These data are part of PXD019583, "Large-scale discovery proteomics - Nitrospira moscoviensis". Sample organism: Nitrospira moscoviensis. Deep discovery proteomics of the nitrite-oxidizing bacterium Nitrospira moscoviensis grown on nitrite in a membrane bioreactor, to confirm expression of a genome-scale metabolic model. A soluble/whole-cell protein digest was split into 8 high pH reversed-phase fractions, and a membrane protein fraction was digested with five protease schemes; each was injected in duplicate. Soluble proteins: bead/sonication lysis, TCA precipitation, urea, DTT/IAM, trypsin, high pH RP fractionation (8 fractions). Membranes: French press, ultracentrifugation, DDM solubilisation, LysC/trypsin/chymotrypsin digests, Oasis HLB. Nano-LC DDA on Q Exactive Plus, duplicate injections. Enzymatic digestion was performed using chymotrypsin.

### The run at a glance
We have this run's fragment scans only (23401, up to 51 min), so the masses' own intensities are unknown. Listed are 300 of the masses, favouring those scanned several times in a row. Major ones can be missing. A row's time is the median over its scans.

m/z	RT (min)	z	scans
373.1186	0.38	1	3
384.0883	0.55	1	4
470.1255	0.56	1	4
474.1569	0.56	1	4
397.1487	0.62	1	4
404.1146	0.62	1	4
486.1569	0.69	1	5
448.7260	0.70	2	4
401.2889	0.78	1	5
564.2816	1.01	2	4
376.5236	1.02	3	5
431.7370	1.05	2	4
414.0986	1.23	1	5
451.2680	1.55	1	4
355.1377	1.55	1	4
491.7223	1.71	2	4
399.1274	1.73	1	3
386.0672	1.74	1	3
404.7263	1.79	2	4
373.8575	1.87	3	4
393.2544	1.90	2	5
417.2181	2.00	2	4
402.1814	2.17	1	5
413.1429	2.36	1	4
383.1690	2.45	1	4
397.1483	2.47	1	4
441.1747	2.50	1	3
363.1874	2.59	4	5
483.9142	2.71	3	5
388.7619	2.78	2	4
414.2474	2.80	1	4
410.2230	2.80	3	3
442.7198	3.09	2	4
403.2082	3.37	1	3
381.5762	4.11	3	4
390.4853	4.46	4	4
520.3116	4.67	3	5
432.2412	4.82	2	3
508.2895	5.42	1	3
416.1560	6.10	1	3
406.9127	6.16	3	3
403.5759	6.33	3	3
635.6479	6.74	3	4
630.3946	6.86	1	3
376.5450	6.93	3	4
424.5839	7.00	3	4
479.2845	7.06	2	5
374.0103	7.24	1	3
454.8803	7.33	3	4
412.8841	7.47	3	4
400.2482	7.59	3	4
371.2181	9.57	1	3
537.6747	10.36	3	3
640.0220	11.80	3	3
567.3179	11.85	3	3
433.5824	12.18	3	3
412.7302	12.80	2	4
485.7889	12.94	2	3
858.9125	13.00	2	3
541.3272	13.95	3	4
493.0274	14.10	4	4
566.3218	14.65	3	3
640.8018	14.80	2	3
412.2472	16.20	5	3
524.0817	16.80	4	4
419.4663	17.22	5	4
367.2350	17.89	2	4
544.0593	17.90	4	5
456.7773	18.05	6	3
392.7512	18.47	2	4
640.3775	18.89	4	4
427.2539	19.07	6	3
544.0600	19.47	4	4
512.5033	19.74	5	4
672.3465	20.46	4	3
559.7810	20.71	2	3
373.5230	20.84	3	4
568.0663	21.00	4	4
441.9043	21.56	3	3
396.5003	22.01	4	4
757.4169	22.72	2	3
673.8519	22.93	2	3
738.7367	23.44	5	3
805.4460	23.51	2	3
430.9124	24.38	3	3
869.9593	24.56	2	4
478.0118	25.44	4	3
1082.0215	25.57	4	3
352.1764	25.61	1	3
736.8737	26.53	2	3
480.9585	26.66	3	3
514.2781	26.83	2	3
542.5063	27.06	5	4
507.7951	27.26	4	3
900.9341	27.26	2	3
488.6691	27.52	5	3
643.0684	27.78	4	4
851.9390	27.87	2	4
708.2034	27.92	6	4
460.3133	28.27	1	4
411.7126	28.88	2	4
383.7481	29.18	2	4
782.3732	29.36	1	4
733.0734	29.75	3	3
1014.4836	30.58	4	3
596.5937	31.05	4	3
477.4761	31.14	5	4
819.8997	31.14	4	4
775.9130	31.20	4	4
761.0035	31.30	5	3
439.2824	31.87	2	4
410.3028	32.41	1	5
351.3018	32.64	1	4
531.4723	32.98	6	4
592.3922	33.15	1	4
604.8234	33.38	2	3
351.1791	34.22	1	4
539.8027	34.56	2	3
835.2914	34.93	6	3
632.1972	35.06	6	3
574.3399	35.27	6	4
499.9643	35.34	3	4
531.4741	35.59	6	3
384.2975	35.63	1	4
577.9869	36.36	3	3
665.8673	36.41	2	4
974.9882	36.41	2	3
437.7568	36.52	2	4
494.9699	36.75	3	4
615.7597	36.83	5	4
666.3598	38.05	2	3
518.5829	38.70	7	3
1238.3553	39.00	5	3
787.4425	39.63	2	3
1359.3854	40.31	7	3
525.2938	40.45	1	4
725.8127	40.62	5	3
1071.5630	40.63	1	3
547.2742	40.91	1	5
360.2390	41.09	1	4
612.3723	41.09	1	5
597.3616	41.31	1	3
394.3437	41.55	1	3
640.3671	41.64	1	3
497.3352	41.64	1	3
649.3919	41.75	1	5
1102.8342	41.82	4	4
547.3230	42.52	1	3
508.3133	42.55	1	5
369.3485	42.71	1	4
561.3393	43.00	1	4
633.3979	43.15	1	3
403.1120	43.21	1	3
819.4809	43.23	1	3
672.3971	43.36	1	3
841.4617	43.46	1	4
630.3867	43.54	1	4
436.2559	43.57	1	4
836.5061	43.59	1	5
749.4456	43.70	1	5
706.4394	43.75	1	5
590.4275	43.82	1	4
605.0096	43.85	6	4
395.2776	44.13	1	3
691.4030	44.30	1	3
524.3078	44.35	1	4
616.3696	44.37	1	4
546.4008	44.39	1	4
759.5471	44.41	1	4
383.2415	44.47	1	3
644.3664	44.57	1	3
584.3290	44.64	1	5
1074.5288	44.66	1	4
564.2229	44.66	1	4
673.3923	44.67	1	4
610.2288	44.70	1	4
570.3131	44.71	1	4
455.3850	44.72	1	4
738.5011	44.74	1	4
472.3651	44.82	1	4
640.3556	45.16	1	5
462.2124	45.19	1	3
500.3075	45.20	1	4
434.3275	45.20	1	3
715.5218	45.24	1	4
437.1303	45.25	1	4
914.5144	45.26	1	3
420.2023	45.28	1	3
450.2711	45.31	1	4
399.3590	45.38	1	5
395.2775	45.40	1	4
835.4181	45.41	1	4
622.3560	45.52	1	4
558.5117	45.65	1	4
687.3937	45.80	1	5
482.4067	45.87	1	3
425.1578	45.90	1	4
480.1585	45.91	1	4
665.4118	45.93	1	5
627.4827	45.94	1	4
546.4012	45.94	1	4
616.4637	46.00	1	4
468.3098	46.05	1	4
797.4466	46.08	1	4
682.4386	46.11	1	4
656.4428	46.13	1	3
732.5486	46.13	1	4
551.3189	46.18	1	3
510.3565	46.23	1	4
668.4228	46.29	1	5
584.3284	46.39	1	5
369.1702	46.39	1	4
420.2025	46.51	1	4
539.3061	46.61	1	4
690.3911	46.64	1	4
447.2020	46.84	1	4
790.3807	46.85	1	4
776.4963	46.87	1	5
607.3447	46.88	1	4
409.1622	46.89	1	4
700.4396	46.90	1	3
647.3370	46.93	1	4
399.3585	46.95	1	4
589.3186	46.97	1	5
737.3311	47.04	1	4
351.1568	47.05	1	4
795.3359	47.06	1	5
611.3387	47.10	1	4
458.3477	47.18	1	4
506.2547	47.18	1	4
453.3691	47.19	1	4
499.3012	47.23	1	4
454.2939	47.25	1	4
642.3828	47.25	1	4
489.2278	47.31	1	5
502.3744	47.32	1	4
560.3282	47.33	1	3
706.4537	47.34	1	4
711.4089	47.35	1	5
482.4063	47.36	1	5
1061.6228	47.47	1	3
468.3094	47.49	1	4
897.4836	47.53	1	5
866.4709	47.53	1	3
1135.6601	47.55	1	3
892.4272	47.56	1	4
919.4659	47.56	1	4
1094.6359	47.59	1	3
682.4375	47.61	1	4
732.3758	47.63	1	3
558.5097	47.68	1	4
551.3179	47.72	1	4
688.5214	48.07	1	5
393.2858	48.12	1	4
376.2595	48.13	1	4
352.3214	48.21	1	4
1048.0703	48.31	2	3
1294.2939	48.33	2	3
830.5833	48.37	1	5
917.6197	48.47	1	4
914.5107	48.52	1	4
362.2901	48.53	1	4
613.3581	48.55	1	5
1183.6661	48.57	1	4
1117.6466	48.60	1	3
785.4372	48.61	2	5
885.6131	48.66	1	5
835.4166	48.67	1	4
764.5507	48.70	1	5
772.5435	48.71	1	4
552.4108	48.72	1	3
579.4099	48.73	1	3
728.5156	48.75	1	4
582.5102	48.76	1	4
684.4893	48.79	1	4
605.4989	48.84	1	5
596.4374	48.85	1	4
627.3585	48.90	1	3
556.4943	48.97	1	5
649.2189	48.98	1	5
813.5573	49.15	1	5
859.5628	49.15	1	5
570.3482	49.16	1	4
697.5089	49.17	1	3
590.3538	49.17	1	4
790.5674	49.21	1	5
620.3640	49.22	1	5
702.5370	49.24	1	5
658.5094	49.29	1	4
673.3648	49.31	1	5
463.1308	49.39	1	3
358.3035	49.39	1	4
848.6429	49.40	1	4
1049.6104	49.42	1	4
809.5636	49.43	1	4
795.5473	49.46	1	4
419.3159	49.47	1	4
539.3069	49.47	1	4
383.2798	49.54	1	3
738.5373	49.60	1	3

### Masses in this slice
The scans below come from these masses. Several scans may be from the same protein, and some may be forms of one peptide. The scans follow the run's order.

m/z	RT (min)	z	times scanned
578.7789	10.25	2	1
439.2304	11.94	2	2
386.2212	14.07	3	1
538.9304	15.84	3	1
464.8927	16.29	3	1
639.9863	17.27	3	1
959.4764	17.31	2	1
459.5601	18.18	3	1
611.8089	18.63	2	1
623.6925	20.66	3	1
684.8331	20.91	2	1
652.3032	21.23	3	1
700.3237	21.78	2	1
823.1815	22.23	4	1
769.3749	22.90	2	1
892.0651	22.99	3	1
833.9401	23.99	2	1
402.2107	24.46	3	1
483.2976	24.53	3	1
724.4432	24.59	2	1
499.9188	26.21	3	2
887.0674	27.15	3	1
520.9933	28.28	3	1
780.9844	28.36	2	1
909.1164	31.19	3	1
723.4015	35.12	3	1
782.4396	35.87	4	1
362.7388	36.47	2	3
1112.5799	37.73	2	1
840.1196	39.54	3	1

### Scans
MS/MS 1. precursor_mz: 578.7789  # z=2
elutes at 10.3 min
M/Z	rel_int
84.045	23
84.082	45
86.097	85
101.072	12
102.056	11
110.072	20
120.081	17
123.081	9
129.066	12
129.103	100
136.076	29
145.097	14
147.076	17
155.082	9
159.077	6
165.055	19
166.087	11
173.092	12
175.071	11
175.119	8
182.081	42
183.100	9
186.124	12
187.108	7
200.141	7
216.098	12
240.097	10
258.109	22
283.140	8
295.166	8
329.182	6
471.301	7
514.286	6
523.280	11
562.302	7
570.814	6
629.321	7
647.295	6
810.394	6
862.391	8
Best match: SSTADGKSQIY
Match confidence: 95%
Peak annotations: 84.045 (Imm-Q-NH3), 84.082 (Imm-K-NH3), 86.097 (Imm-L/I), 101.072 (Imm-Q), 136.076 (Imm-Y), 147.076 (a2), 175.071 (b2), 182.081 (y1), 258.109 (b3-H2O), 295.166 (y2), 329.182 (internal SQI), 647.295 (b7), 810.394 (y7), 862.391 (b9)

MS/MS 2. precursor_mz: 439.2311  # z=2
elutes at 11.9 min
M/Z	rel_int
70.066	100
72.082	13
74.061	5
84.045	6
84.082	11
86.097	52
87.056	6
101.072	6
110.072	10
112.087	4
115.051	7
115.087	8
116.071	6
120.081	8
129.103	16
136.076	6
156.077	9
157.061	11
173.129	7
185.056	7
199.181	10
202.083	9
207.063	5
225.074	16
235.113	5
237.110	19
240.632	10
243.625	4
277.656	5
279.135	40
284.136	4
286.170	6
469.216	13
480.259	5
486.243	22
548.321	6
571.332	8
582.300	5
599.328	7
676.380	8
Best match: SNQRLPY
Match confidence: 98%
Peak annotations: 70.066 (Imm-P), 84.045 (Imm-Q-NH3), 86.097 (Imm-L/I), 87.056 (Imm-N), 101.072 (Imm-Q), 112.087 (Imm-R-NH3), 136.076 (Imm-Y), 185.056 (b2-NH3), 202.083 (b2), 235.113 (b4-NH3^2+), 243.625 (b4^2+), 279.135 (y2), 469.216 (b4-NH3), 486.243 (b4), 548.321 (y4), 571.332 (a5), 582.300 (b5-NH3), 599.328 (b5), 676.380 (y5)

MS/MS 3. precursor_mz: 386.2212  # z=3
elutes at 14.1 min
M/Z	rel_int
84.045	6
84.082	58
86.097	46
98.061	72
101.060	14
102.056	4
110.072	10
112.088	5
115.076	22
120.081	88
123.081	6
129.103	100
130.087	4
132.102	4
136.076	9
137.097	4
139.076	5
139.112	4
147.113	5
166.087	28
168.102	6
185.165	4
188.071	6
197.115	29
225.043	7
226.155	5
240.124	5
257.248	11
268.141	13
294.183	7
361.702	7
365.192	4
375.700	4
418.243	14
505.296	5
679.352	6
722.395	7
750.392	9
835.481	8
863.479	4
Best match: [Gln->pyro-Glu]-QRPKGEAIKF
Match confidence: 99%
Peak annotations: 84.045 (a1), 84.082 (Imm-K-NH3), 86.097 (Imm-L/I), 102.056 (Imm-E), 112.088 (Imm-R-NH3), 120.081 (Imm-F), 166.087 (y1), 268.141 (b2), 294.183 (y2), 365.192 (b3), 375.700 (b7^2+), 679.352 (b6), 722.395 (a7), 750.392 (b7), 835.481 (a8), 863.479 (b8)

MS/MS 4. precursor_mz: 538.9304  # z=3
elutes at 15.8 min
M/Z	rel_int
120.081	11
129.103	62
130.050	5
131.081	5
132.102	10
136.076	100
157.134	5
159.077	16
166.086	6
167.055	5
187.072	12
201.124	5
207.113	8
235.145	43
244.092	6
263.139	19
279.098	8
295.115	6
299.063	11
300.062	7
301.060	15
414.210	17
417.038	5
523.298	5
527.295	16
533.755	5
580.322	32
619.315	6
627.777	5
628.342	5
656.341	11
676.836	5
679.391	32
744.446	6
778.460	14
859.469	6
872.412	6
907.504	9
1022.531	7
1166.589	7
Best match: VYDAGSDEVVGGKRY
Match confidence: 99%
Peak annotations: 136.076 (Imm-Y), 159.077 (internal DA-CO), 187.072 (internal DA), 235.145 (a2), 244.092 (internal DAG), 263.139 (b2), 279.098 (internal YD), 523.298 (y4), 580.322 (y5), 619.315 (y12^2+), 679.391 (y6), 778.460 (y7), 907.504 (y8), 1022.531 (y9), 1166.589 (y11)

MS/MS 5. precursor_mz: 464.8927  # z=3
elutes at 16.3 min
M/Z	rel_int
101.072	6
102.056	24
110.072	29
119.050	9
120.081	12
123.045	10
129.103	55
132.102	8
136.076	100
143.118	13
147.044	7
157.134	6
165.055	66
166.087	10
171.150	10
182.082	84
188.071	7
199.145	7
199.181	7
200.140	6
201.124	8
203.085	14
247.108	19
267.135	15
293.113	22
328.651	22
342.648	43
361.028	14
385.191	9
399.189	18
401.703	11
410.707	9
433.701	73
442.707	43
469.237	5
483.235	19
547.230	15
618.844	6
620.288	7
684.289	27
Best match: M[Oxidation]RGADHISVVEY
Match confidence: 90%
Peak annotations: 102.056 (Imm-E), 110.072 (Imm-H), 136.076 (Imm-Y), 171.150 (internal VV-CO), 182.082 (y1), 199.145 (internal VV), 201.124 (internal IS), 293.113 (y2-H2O), 342.648 (b6^2+), 399.189 (b7^2+), 433.701 (b8-H2O^2+), 442.707 (b8^2+), 483.235 (b9-H2O^2+), 547.230 (b5), 620.288 (b6-CH4SO), 684.289 (b6)

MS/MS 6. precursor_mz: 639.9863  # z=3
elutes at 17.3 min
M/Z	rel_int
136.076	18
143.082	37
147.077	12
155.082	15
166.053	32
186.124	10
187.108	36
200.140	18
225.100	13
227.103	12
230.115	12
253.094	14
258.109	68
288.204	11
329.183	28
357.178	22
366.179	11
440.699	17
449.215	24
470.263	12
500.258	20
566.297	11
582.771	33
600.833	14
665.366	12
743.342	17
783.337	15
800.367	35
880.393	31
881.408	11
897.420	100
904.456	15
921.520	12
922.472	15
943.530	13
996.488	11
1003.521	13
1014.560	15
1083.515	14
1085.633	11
Best match: AADVIIDHSVPGNENRPN
Match confidence: 99%
Peak annotations: 143.082 (b2), 155.082 (internal PG), 187.108 (internal SV), 225.100 (internal HS), 230.115 (y2), 253.094 (internal DH), 258.109 (b3), 329.183 (a4), 357.178 (b4), 366.179 (internal IDH), 440.699 (y8-NH3^2+), 449.215 (y8^2+), 470.263 (b5), 500.258 (y4), 743.342 (y6), 783.337 (y7-NH3), 800.367 (y7), 880.393 (y8-NH3), 897.420 (y8), 904.456 (b9-H2O), 922.472 (b9), 996.488 (y9), 1003.521 (b10-H2O), 1083.515 (y10)

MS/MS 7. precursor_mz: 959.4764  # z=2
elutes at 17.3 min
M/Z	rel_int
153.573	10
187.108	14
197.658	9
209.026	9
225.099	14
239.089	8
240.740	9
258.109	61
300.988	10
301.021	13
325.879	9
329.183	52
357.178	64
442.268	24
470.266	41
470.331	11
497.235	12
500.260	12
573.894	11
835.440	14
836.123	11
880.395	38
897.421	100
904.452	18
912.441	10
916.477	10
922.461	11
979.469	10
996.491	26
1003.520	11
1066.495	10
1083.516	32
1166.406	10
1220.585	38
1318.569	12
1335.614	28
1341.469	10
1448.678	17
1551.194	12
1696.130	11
The same neutral mass as scan 6, in a different charge state and at about the same time. Shared peaks include that scan's b3, b4, b5, b9, y4, y8, y9 and y10.
Best match: AADVIIDHSVPGNENRPN
Match confidence: 99%
Peak annotations: 187.108 (internal SV), 225.099 (internal HS), 258.109 (b3), 329.183 (a4), 357.178 (b4), 442.268 (a5), 470.266 (b5), 500.260 (y4), 835.440 (b8), 880.395 (y8-NH3), 897.421 (y8), 904.452 (b9-H2O), 922.461 (b9), 979.469 (y9-NH3), 996.491 (y9), 1003.520 (b10-H2O), 1066.495 (y10-NH3), 1083.516 (y10), 1220.585 (y11), 1318.569 (y12-NH3), 1335.614 (y12), 1448.678 (y13)

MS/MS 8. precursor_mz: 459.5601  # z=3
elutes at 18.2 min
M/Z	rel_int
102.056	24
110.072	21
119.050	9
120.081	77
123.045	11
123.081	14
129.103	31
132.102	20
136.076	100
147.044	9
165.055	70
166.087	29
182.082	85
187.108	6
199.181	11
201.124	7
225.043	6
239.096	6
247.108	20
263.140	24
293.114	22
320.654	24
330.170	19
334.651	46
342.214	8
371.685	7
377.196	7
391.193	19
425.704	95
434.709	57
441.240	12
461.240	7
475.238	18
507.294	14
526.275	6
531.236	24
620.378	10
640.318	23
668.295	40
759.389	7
Compared with scan 5, the neutral mass is about 16.00 Da lighter. The peaks in common include that scan's y1. Moved by the same mass, divided by the ion's charge: that scan's b5 to 531.236, b6 to 668.295, b6^2+ to 334.651, b7^2+ to 391.193, b8^2+ to 434.709.
Best match: MRGADHISVVEY
Match confidence: 90%
Peak annotations: 102.056 (Imm-E), 110.072 (Imm-H), 136.076 (Imm-Y), 182.082 (y1), 187.108 (internal SV), 201.124 (internal IS), 293.114 (y2-H2O), 334.651 (b6^2+), 391.193 (b7^2+), 425.704 (b8-H2O^2+), 434.709 (b8^2+), 475.238 (b9-H2O^2+), 531.236 (b5), 668.295 (b6)

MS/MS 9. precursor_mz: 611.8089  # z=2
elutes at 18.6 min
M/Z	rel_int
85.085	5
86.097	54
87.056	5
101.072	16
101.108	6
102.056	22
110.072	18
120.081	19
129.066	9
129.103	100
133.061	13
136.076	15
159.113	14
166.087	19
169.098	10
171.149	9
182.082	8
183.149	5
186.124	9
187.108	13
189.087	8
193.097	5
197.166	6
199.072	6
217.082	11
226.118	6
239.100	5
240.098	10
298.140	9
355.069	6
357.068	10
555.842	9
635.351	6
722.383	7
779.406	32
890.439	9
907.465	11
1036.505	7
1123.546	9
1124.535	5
Best match: VSEQGSARELF
Match confidence: 99%
Peak annotations: 86.097 (Imm-L/I), 101.072 (Imm-Q), 102.056 (Imm-E), 120.081 (Imm-F), 159.113 (a2), 166.087 (y1), 169.098 (b2-H2O), 187.108 (b2), 189.087 (internal SE-CO), 199.072 (internal SE-H2O), 217.082 (internal SE), 298.140 (b3-H2O), 635.351 (y5), 722.383 (y6), 779.406 (y7), 890.439 (y8-NH3), 907.465 (y8), 1036.505 (y9), 1123.546 (y10)

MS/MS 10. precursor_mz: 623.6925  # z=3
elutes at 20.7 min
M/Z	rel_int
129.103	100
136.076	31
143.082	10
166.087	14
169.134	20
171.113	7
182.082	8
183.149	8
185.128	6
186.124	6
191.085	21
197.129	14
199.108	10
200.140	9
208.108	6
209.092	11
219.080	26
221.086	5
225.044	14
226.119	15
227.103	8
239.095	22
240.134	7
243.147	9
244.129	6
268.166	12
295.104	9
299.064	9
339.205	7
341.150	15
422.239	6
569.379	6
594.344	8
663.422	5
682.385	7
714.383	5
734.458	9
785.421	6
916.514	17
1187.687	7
Best match: KNPVAATPENIAKGKALF
Match confidence: 90%
Peak annotations: 166.087 (y1), 226.119 (b2-NH3), 243.147 (b2), 268.166 (y5^2+), 422.239 (b4-NH3), 594.344 (y11^2+), 663.422 (y6), 682.385 (b7), 734.458 (y7), 1187.687 (y11)

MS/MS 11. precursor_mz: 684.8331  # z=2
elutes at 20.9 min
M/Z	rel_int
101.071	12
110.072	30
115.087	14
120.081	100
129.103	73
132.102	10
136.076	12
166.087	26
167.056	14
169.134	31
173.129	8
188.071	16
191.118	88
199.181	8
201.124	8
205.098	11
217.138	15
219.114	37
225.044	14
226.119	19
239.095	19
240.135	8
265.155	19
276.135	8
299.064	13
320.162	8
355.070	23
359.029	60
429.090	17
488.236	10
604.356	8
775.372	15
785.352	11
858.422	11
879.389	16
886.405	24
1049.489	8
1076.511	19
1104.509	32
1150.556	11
Best match: AFTSDRSGGPQVF
Match confidence: 90%
Peak annotations: 101.071 (Imm-Q), 120.081 (Imm-F), 166.087 (y1), 191.118 (a2), 219.114 (b2), 265.155 (y2), 320.162 (b3), 879.389 (b9), 1076.511 (a11), 1104.509 (b11), 1150.556 (y11)

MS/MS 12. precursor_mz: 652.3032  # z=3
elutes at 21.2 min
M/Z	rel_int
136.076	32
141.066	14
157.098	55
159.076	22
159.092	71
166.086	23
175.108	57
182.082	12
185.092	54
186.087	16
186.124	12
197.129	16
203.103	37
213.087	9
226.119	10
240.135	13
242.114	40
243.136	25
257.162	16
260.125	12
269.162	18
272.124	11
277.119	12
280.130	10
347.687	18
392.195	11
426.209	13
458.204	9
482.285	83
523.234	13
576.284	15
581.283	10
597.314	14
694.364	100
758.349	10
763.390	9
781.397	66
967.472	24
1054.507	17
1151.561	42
Best match: TTGAGVDDSPSWSPDGRHL
Match confidence: 99%
Peak annotations: 141.066 (internal TG-H2O), 157.098 (internal GV), 159.076 (internal TG), 159.092 (Imm-W), 175.108 (a2), 185.092 (b2-H2O), 186.087 (internal GAG), 203.103 (b2), 213.087 (internal PD), 242.114 (b3-H2O), 260.125 (b3), 269.162 (y2), 272.124 (internal GVD), 347.687 (y6^2+), 426.209 (internal PDGR), 458.204 (internal SPSW), 482.285 (y4), 576.284 (y10^2+), 597.314 (y5), 694.364 (y6), 763.390 (y7-H2O), 781.397 (y7), 967.472 (y8), 1054.507 (y9), 1151.561 (y10)

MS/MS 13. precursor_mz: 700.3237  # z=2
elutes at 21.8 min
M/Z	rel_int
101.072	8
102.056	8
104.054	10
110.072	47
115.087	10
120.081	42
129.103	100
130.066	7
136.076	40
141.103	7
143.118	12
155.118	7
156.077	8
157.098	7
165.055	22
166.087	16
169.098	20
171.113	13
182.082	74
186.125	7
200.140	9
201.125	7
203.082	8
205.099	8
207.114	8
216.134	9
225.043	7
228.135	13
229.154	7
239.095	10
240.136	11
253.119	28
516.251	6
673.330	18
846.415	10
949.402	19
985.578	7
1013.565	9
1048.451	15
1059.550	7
Best match: SKEGETAMDVVAY
Match confidence: 90%
Peak annotations: 102.056 (Imm-E), 104.054 (Imm-M), 136.076 (Imm-Y), 182.082 (y1), 216.134 (b2), 253.119 (y2), 949.402 (b9), 1048.451 (b10)

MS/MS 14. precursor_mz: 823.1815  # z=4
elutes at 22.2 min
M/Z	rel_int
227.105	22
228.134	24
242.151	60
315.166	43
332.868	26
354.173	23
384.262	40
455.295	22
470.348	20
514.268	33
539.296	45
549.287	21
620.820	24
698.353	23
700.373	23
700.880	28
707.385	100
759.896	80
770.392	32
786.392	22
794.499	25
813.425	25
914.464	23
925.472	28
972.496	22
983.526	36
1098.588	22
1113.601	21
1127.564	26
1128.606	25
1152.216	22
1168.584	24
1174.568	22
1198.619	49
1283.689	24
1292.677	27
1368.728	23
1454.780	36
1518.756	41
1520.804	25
Best match: AIKAAQDNTGKVLETTEPEPREVISKETAY with an M+1 precursor
Match confidence: 55%
Peak annotations: 354.173 (y3), 384.262 (b4), 455.295 (b5), 759.896 (y13^2+), 925.472 (y16^2+), 1098.588 (b11), 1292.677 (y11), 1518.756 (y13)

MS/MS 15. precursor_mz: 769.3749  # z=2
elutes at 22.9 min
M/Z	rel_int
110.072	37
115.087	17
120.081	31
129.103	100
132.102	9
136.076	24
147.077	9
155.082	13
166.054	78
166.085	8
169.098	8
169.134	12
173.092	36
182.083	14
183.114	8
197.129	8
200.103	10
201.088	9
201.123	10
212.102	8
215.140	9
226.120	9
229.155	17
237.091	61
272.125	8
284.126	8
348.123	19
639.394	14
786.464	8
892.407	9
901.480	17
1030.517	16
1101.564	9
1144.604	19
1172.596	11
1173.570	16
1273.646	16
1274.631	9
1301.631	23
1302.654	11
Best match: RLAVAQFDEAAEAM[Oxidation]
Match confidence: 99%
Peak annotations: 120.081 (Imm-F), 166.054 (y1), 173.092 (y2-CH4SO), 237.091 (y2), 272.125 (internal EAA), 348.123 (y3-H2O), 639.394 (b6), 786.464 (b7), 901.480 (b8), 1030.517 (b9), 1101.564 (b10), 1144.604 (a11), 1172.596 (b11), 1273.646 (a12), 1301.631 (b12)

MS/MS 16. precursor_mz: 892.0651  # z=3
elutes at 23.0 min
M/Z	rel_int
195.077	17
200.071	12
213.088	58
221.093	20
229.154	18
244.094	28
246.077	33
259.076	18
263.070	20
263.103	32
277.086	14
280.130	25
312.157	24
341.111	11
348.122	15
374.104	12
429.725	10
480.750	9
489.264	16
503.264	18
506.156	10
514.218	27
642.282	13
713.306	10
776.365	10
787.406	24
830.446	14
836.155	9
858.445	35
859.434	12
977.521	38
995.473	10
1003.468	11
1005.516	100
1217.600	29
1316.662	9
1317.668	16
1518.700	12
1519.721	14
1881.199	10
Best match: TKRSGQEAFPDVSDQASAEM[Oxidation]DQNF
Match confidence: 90%
Peak annotations: 263.103 (y2-NH3), 280.130 (y2), 312.157 (internal PDV), 348.122 (internal AEM[Oxidation]), 429.725 (b8^2+), 503.264 (b9^2+), 514.218 (internal PDVSD), 787.406 (b7), 830.446 (a8), 858.445 (b8), 977.521 (a9), 1005.516 (b9), 1217.600 (b11), 1316.662 (b12), 1518.700 (b14)

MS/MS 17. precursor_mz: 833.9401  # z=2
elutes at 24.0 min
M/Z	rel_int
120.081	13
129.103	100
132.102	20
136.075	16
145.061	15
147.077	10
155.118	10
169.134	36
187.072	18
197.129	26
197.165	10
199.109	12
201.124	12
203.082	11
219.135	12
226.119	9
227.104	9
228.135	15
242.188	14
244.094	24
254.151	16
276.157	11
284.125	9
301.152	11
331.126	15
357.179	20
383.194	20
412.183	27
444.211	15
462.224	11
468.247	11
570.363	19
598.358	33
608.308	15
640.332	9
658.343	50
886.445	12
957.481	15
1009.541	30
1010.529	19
Best match: KLDQIPEGQPVGEGSL
Match confidence: 90%
Peak annotations: 132.102 (y1), 201.124 (y2-H2O), 219.135 (y2), 242.188 (b2), 244.094 (internal GEG), 254.151 (internal PVG), 276.157 (y3), 284.125 (internal PEG), 331.126 (internal GEGS), 357.179 (internal LDQ), 383.194 (internal PVGE), 412.183 (internal PEGQ), 444.211 (y5-H2O), 462.224 (y5), 468.247 (b4-NH3), 570.363 (a5), 598.358 (b5), 608.308 (internal PEGQPV), 640.332 (y7-H2O), 658.343 (y7), 1009.541 (b9)

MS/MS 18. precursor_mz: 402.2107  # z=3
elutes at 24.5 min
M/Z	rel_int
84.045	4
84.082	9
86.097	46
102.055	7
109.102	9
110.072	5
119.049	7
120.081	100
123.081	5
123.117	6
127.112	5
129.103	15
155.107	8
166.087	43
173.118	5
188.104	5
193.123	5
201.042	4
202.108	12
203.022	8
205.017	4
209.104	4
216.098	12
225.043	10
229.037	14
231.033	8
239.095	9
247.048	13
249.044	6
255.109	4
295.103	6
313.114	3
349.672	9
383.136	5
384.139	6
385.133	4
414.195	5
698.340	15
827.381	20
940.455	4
Best match: AHRFADELVF
Match confidence: 99%
Peak annotations: 84.045 (Imm-E-H2O), 86.097 (Imm-L/I), 102.055 (Imm-E), 110.072 (Imm-H), 120.081 (Imm-F), 166.087 (y1), 209.104 (b2), 349.672 (b6^2+), 414.195 (b7^2+), 698.340 (b6), 827.381 (b7)

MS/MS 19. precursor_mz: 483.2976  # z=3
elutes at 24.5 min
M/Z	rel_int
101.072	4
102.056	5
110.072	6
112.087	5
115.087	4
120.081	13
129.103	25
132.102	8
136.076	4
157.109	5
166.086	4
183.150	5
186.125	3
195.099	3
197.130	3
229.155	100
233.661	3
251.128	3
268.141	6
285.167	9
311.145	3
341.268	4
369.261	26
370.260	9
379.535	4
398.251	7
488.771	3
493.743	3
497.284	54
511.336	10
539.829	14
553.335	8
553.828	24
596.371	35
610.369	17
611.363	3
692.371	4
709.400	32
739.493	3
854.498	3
Best match: RVLPAGDQRLLPL
Match confidence: 99%
Peak annotations: 101.072 (Imm-Q), 112.087 (Imm-R-NH3), 132.102 (y1), 229.155 (y2), 233.661 (b4^2+), 285.167 (internal QR), 341.268 (a3), 369.261 (b3), 398.251 (internal QRL), 488.771 (b9-NH3^2+), 497.284 (b9^2+), 511.336 (internal QRLL), 553.828 (b10^2+), 610.369 (b11^2+), 692.371 (b7-NH3), 709.400 (b7)

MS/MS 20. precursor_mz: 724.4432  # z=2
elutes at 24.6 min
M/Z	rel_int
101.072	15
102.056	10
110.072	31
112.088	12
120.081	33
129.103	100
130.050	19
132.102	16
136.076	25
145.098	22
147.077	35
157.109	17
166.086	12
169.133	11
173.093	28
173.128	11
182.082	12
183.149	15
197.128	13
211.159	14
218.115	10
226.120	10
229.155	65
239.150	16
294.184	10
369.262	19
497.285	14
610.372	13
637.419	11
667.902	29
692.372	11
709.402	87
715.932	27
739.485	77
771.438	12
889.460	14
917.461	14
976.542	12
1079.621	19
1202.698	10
The same neutral mass as scan 19, in a different charge state and at about the same time. The peaks in common include that scan's b3, b7, b9^2+, b11^2+, y1 and y2.
Best match: RVLPAGDQRLLPL
Match confidence: 90%
Peak annotations: 101.072 (Imm-Q), 112.088 (Imm-R-NH3), 132.102 (y1), 226.120 (internal PAG), 229.155 (y2), 239.150 (b2-NH3), 369.262 (b3), 497.285 (b9^2+), 610.372 (b11^2+), 692.372 (b7-NH3), 709.402 (b7), 715.932 (p-NH3^2+), 739.485 (y6), 976.542 (b9-NH3), 1079.621 (y10), 1202.698 (b11-NH3)

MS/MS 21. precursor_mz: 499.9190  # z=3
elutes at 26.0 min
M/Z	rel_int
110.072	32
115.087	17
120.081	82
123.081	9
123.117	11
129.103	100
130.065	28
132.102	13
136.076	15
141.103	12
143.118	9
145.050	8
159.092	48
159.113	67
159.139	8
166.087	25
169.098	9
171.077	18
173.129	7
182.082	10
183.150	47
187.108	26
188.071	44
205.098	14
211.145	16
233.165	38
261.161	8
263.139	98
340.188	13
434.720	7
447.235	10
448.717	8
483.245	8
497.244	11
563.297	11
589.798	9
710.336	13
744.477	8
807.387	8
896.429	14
Best match: SVEKHEWPIEPF
Match confidence: 98%
Peak annotations: 110.072 (Imm-H), 120.081 (Imm-F), 159.092 (Imm-W), 159.113 (a2), 166.087 (y1), 169.098 (b2-H2O), 183.150 (internal PI-CO), 187.108 (b2), 211.145 (internal PI), 263.139 (y2), 340.188 (internal PIE), 448.717 (b7^2+), 497.244 (b8^2+), 563.297 (b5-H2O), 896.429 (b7)

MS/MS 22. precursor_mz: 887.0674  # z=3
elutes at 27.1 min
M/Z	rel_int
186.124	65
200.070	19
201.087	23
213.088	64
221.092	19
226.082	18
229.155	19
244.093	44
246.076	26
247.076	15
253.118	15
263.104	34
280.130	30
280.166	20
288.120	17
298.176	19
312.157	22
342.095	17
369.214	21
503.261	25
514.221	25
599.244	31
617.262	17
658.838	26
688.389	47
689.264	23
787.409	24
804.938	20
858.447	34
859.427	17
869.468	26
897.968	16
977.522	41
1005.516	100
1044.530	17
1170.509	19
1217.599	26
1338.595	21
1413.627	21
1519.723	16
Best match: TKRSGQEAFPDVSDQASAEMDQNF with an M+1 precursor
Match confidence: 90%
Peak annotations: 263.104 (y2-NH3), 280.130 (y2), 288.120 (internal SAE), 312.157 (internal PDV), 503.261 (b9^2+), 514.221 (internal PDVSD), 658.838 (b12^2+), 787.409 (b7), 858.447 (b8), 977.522 (a9), 1005.516 (b9), 1217.599 (b11)

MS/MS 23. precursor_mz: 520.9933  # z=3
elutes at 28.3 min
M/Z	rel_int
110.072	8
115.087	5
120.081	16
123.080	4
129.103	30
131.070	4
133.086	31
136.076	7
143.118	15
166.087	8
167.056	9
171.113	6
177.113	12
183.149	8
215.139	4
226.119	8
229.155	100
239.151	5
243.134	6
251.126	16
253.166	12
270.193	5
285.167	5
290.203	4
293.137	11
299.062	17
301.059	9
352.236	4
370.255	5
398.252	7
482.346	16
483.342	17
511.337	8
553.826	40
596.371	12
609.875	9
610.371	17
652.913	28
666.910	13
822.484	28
Compared with scan 20, the neutral mass is about 113.09 Da heavier. Shared peaks include scan 20's y2. Shifted by that mass, divided by the ion's charge: scan 20's b3 to 482.346 (b4 here), b7 to 822.484 (b8 here), b9^2+ to 553.826 (b10^2+ here), b11^2+ to 666.910 (b12^2+ here).
Best match: LRVLPAGDQRLLPL
Match confidence: 99%
Peak annotations: 226.119 (internal PAG), 229.155 (y2), 253.166 (b2-NH3), 270.193 (b2), 285.167 (internal QR), 290.203 (b5^2+), 352.236 (b3-NH3), 398.252 (internal QRL), 482.346 (b4), 511.337 (internal QRLL), 553.826 (b10^2+), 610.371 (b11^2+), 666.910 (b12^2+), 822.484 (b8)

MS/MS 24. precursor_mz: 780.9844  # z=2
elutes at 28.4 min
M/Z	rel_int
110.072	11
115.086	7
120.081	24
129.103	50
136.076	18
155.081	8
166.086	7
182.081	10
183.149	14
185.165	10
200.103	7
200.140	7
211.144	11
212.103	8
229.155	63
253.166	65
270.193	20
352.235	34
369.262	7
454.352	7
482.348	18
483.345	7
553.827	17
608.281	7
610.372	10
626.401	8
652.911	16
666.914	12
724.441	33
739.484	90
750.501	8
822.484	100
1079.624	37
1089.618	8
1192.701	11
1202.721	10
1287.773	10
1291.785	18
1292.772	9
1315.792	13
Same neutral mass as scan 23, in a different charge state and at about the same time. The peaks in common include that scan's b2, b4, b8, b10^2+, b11^2+, b12^2+ and y2.
Best match: LRVLPAGDQRLLPL
Match confidence: 99%
Peak annotations: 211.144 (y2-H2O), 229.155 (y2), 253.166 (b2-NH3), 270.193 (b2), 352.235 (b3-NH3), 369.262 (b3), 454.352 (a4), 482.348 (b4), 553.827 (b10^2+), 610.372 (b11^2+), 666.914 (b12^2+), 724.441 (y13^2+), 739.484 (y6), 822.484 (b8), 1079.624 (y10), 1089.618 (b10-NH3), 1192.701 (y11), 1291.785 (y12), 1315.792 (b12-NH3)

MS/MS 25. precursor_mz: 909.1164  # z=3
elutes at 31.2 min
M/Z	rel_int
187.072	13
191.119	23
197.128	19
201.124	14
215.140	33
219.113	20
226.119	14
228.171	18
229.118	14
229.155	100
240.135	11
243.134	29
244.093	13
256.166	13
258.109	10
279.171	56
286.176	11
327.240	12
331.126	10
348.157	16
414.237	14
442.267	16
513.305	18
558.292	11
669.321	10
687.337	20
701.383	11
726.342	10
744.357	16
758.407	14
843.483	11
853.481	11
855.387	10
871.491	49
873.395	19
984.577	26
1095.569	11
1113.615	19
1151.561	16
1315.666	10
Best match: VKVDASTGLLESDQEGEGDKGTVELF with an M+2 precursor
Match confidence: 90%
Peak annotations: 228.171 (b2), 244.093 (internal GEG), 279.171 (y2), 327.240 (b3), 331.126 (internal SDQ), 414.237 (internal KVDA), 442.267 (b4), 513.305 (b5), 701.383 (b7), 758.407 (b8), 853.481 (b9-H2O), 871.491 (b9), 984.577 (b10), 1113.615 (b11), 1151.561 (y11), 1315.666 (b13)

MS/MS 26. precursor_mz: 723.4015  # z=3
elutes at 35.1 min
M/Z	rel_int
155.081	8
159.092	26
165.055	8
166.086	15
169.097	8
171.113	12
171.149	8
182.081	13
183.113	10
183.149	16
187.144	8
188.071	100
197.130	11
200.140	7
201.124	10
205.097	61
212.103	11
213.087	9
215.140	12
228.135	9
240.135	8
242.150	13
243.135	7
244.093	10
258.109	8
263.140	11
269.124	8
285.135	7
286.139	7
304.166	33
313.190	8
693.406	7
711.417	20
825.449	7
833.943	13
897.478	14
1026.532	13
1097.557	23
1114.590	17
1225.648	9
Best match: EQLRAIGEEAKEAGLAVVVW
Match confidence: 90%
Peak annotations: 159.092 (Imm-W), 205.097 (y1), 242.150 (internal AIG), 258.109 (b2), 304.166 (y2), 313.190 (internal AGLA), 693.406 (b6-H2O), 711.417 (b6), 833.943 (b16^2+), 897.478 (b8), 1026.532 (b9), 1097.557 (b10), 1225.648 (b11)

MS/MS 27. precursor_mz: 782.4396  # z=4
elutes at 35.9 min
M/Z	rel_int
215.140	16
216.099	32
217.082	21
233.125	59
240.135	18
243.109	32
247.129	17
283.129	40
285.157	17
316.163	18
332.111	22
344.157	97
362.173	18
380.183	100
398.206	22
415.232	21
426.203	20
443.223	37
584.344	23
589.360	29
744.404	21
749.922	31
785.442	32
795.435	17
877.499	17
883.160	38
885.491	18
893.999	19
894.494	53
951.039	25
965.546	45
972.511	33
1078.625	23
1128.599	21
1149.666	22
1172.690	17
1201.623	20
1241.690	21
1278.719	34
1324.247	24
Best match: RASKVSDLDGVLKEAIAVDRPVIVDVPTY with an M+1 precursor
Match confidence: 90%
Peak annotations: 283.129 (y2), 362.173 (y3-H2O), 380.183 (y3), 744.404 (b7), 749.922 (b14^2+), 785.442 (b15^2+), 877.499 (b17^2+), 883.160 (b25^3+), 972.511 (b9), 1128.599 (b11), 1241.690 (b12), 1324.247 (b25^2+)

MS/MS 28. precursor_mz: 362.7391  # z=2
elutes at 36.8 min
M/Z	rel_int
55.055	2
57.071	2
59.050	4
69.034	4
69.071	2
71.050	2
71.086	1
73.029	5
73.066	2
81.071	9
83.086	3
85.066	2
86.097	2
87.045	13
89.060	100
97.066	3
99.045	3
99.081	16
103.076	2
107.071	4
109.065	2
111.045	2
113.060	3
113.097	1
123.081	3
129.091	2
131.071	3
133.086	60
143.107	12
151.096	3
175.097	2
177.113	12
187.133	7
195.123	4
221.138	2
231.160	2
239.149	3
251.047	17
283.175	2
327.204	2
Best match: unassigned

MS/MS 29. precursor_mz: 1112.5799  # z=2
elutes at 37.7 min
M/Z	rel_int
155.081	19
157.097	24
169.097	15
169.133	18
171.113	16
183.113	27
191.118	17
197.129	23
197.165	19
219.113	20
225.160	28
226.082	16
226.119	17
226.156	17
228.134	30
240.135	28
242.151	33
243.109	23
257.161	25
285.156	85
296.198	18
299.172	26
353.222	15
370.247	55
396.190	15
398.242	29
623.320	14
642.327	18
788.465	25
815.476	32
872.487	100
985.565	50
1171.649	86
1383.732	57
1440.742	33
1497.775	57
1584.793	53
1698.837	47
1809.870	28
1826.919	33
Best match: GVAGIQNSGGPDWLGGRIEEVL
Match confidence: 99%
Peak annotations: 155.081 (internal GP), 157.097 (b2), 171.113 (internal VA), 228.134 (b3), 242.151 (internal IQ), 243.109 (internal QN), 257.161 (a4), 285.156 (b4), 299.172 (internal GIQ), 370.247 (a5), 398.242 (b5), 623.320 (b7-NH3), 815.476 (y7), 872.487 (y8), 985.565 (y9), 1171.649 (y10), 1383.732 (y12), 1440.742 (y13), 1497.775 (y14), 1584.793 (y15), 1698.837 (y16), 1809.870 (y17-NH3), 1826.919 (y17)

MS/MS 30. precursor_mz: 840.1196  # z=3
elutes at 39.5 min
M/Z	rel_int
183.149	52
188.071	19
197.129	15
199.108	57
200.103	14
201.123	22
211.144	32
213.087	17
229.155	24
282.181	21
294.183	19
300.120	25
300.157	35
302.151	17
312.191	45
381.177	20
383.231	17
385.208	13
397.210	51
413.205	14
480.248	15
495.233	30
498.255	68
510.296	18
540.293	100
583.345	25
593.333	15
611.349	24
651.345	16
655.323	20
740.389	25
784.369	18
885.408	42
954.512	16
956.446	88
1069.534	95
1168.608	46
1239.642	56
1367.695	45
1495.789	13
Best match: TPLADIPDSLKQAVIATEDARFF
Match confidence: 90%
Peak annotations: 183.149 (internal PL-CO), 199.108 (b2), 200.103 (internal QA), 201.123 (internal SL), 211.144 (internal PL), 213.087 (internal PD), 282.181 (internal PLA), 294.183 (b3-H2O), 300.120 (internal PDS), 300.157 (internal LAD), 312.191 (b3), 383.231 (b4), 397.210 (internal PLAD), 413.205 (internal IPDS), 480.248 (b5-H2O), 498.255 (b5), 510.296 (internal PLADI), 540.293 (y4), 583.345 (a6), 593.333 (b6-H2O), 611.349 (b6), 655.323 (y5), 784.369 (y6), 885.408 (y7), 954.512 (y17^2+), 956.446 (y8), 1069.534 (y9), 1168.608 (y10), 1239.642 (y11), 1367.695 (y12), 1495.789 (y13)

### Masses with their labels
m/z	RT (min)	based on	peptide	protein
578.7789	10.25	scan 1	SSTADGKSQIY	tolB
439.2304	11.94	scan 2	SNQRLPY	Plastocyanin-like domain-containing protein (A0A0K2GHG0)
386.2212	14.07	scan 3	[Gln->pyro-Glu]-QRPKGEAIKF	fbaB
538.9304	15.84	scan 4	VYDAGSDEVVGGKRY	tolB
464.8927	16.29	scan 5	M[Oxidation]RGADHISVVEY	Plastocyanin-like domain-containing protein (A0A0K2GHG0)
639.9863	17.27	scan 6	AADVIIDHSVPGNENRPN	Plastocyanin-like domain-containing protein (A0A0K2GHG0)
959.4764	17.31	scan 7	AADVIIDHSVPGNENRPN	Plastocyanin-like domain-containing protein (A0A0K2GHG0)
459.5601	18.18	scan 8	MRGADHISVVEY	Plastocyanin-like domain-containing protein (A0A0K2GHG0)
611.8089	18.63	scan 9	VSEQGSARELF	tolB
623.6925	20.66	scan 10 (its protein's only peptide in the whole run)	KNPVAATPENIAKGKALF	Putative Monoheme cytochrome c (A0A0K2GHH6) (rests on one peptide)
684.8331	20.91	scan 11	AFTSDRSGGPQVF	tolB
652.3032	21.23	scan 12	TTGAGVDDSPSWSPDGRHL	tolB
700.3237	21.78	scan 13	SKEGETAMDVVAY	fbaB
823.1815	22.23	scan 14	AIKAAQDNTGKVLETTEPEPREVISKETAY with an M+1 precursor (uncertain)	mrcA, if the peptide is right
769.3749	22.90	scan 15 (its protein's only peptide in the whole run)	RLAVAQFDEAAEAM[Oxidation]	gdhA (rests on one peptide)
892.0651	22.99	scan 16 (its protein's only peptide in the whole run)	TKRSGQEAFPDVSDQASAEM[Oxidation]DQNF	Putative RNA polymerase-binding protein DksA (A0A0K2G7Q6) (rests on one peptide)
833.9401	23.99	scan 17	KLDQIPEGQPVGEGSL	mrcA
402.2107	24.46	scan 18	AHRFADELVF	tolB
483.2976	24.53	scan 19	RVLPAGDQRLLPL	Plastocyanin-like domain-containing protein (A0A0K2GHG0)
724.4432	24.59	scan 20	RVLPAGDQRLLPL	Plastocyanin-like domain-containing protein (A0A0K2GHG0)
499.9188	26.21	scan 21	SVEKHEWPIEPF	Plastocyanin-like domain-containing protein (A0A0K2GHG0)
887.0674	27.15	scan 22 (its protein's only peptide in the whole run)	TKRSGQEAFPDVSDQASAEMDQNF with an M+1 precursor	Putative RNA polymerase-binding protein DksA (A0A0K2G7Q6) (rests on one peptide)
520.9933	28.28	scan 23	LRVLPAGDQRLLPL	Plastocyanin-like domain-containing protein (A0A0K2GHG0)
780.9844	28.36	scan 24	LRVLPAGDQRLLPL	Plastocyanin-like domain-containing protein (A0A0K2GHG0)
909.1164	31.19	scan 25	VKVDASTGLLESDQEGEGDKGTVELF with an M+2 precursor	mrcA
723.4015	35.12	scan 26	EQLRAIGEEAKEAGLAVVVW	fbaB
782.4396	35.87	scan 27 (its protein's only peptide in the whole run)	RASKVSDLDGVLKEAIAVDRPVIVDVPTY with an M+1 precursor	ilvI (rests on one peptide)
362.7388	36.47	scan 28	unassigned	-
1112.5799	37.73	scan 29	GVAGIQNSGGPDWLGGRIEEVL	tolB
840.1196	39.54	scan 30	TPLADIPDSLKQAVIATEDARFF	mrcA

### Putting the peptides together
- Scans 1, 4, 9, 11, 12, 18 and 29: 7 peptides of Protein TolB (tolB, A0A0K2GGW8). These scans cover residues 43-64, 132-146, 157-166, 182-192, 313-325, 383-401 and 404-414 of its 442 residues.
- Scans 2, 5, 6, 7, 8, 19, 20, 21, 23 and 24: 6 peptides of Plastocyanin-like domain-containing protein (NITMOv2_3660, A0A0K2GHG0). These scans cover residues 1403-1420, 1513-1536, 1562-1568 and 1577-1590 of its 1614 residues.
- Scans 3, 13 and 26: 3 peptides of fructose-bisphosphate aldolase (fbaB, A0A0K2GFX6). These scans cover residues 150-169, 178-190 and 285-294 of its 307 residues.
- Scans 17, 25 and 30: 3 peptides of Penicillin-binding protein 1A (mrcA, A0A0K2GID9). These scans cover residues 86-108, 739-764 and 785-800 of its 800 residues. Scan 14 may belong here too.